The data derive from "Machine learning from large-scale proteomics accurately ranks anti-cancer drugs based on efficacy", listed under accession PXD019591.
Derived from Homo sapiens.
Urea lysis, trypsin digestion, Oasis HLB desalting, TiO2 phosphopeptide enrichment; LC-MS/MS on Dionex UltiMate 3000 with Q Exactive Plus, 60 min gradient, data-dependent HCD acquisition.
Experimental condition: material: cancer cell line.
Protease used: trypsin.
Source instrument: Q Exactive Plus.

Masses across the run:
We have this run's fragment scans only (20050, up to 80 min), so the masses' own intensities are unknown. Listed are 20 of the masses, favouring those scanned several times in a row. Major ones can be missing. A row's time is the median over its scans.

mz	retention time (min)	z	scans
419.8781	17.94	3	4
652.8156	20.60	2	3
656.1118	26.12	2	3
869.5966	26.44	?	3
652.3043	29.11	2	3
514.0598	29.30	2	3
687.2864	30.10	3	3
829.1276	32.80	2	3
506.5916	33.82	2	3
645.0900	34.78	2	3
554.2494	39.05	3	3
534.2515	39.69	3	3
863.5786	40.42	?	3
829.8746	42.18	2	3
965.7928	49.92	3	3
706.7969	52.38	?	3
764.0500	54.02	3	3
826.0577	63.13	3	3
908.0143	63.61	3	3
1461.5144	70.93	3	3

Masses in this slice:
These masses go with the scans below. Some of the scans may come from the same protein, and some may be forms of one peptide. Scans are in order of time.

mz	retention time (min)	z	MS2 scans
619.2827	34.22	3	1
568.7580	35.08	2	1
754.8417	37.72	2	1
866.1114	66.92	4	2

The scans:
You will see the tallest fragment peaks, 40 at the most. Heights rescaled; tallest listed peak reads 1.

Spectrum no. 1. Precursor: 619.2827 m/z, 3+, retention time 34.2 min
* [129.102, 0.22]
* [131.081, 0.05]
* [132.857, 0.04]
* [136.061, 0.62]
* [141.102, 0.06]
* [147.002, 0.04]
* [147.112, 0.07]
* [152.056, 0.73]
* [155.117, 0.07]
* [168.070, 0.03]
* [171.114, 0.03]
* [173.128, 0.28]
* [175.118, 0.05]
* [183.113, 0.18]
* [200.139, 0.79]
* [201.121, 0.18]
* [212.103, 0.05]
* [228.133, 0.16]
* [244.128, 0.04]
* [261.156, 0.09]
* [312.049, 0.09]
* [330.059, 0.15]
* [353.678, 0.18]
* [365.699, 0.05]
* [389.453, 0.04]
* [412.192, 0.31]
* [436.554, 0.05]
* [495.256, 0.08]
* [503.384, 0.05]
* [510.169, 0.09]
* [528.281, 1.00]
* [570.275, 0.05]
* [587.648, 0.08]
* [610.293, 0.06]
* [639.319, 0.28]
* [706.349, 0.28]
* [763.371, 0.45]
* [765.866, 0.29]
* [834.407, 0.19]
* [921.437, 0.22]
Candidate peptides: {"NIGRDT(+79.97)PTSAGPNSFNK": "98%"}
Fragment assignments: {"129.102": "y_1-H2O", "131.081": "y_2^2+", "147.112": "y_1", "171.114": "IG internal", "200.139": "a_2", "212.103": "PN internal", "228.133": "b_2", "244.128": "y_2-NH3", "261.156": "y_2", "353.678": "y_6^2+", "495.256": "y_4", "510.169": "GRDT(+79.97) internal", "639.319": "b_6-H3PO4", "706.349": "y_6", "763.371": "y_7", "765.866": "y_15-H3PO4^2+", "834.407": "y_8", "921.437": "y_9"}

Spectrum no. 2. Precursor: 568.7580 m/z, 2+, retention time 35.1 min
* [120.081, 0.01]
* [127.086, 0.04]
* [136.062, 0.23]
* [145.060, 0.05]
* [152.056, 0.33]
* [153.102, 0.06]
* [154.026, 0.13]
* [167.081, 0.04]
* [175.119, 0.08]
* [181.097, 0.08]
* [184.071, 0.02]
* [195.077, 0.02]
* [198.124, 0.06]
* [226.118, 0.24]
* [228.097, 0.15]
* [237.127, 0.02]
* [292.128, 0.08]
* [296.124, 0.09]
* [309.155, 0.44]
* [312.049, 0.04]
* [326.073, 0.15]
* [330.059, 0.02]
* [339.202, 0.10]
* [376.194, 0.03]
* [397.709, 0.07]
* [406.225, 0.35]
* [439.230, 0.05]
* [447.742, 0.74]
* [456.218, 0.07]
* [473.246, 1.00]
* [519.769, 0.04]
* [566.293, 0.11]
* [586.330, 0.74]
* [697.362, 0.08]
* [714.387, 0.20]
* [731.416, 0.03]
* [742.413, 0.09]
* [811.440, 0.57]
Candidate peptides: {"SGT(+79.97)PQLPSNR": "99%"}
Fragment assignments: {"145.060": "b_2", "175.119": "y_1", "198.124": "PQ-CO internal", "226.118": "PQ internal", "228.097": "b_3-H3PO4", "326.073": "b_3", "339.202": "PQL internal", "376.194": "y_3", "397.709": "y_7-NH3^2+", "406.225": "y_7^2+", "447.742": "y_8-H3PO4^2+", "456.218": "y_4-NH3", "473.246": "y_4", "519.769": "prec-H3PO4^2+", "566.293": "b_6-H3PO4", "586.330": "y_5", "697.362": "y_6-NH3", "714.387": "y_6", "811.440": "y_7"}

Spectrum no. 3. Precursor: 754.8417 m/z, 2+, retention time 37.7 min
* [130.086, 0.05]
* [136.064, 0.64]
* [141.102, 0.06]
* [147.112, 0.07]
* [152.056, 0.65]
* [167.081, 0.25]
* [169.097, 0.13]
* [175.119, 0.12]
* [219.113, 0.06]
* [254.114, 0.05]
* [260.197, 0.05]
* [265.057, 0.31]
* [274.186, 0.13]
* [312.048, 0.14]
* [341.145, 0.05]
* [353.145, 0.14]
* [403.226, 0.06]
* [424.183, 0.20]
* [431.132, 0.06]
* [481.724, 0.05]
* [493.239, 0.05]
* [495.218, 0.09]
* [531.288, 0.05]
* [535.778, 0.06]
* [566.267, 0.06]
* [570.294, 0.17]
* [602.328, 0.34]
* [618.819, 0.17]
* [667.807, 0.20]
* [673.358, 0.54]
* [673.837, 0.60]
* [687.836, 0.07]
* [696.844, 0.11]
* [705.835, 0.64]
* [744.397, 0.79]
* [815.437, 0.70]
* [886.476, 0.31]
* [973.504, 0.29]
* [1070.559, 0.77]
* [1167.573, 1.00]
Candidate peptides: {"SSPS(+79.97)PSAAAAAQEVR": "99%"}
Fragment assignments: {"175.119": "y_1", "254.114": "b_3-H2O", "265.057": "PS(+79.97) internal", "274.186": "y_2", "341.145": "b_4-H3PO4", "403.226": "y_3", "531.288": "y_4", "535.778": "y_11^2+", "570.294": "y_12-H3PO4^2+", "602.328": "y_5", "618.819": "y_13-H3PO4^2+", "667.807": "y_13^2+", "673.358": "y_6", "744.397": "y_7", "815.437": "y_8", "886.476": "y_9", "973.504": "y_10", "1070.559": "y_11"}

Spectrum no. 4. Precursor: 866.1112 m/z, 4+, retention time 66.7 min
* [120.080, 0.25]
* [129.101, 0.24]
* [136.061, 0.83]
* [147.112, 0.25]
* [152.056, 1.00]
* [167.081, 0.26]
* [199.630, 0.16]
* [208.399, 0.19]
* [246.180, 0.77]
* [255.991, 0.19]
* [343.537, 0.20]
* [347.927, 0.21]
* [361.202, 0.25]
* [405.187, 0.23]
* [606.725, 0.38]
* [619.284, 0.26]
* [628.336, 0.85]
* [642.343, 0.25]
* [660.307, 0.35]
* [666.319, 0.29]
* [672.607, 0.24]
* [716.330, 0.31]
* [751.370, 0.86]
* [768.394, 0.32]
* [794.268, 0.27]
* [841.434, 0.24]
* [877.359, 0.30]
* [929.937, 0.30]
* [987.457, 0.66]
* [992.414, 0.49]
Candidate peptides: not identified

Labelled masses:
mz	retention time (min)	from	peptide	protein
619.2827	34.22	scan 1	NIGRDT(+79.97)PTSAGPNSFNK	PCNP
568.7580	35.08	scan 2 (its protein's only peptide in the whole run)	SGT(+79.97)PQLPSNR	LGALS8 (rests on one peptide)
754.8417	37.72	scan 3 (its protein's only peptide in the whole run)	SSPS(+79.97)PSAAAAAQEVR	CUL4B (rests on one peptide)
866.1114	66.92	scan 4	not assigned	-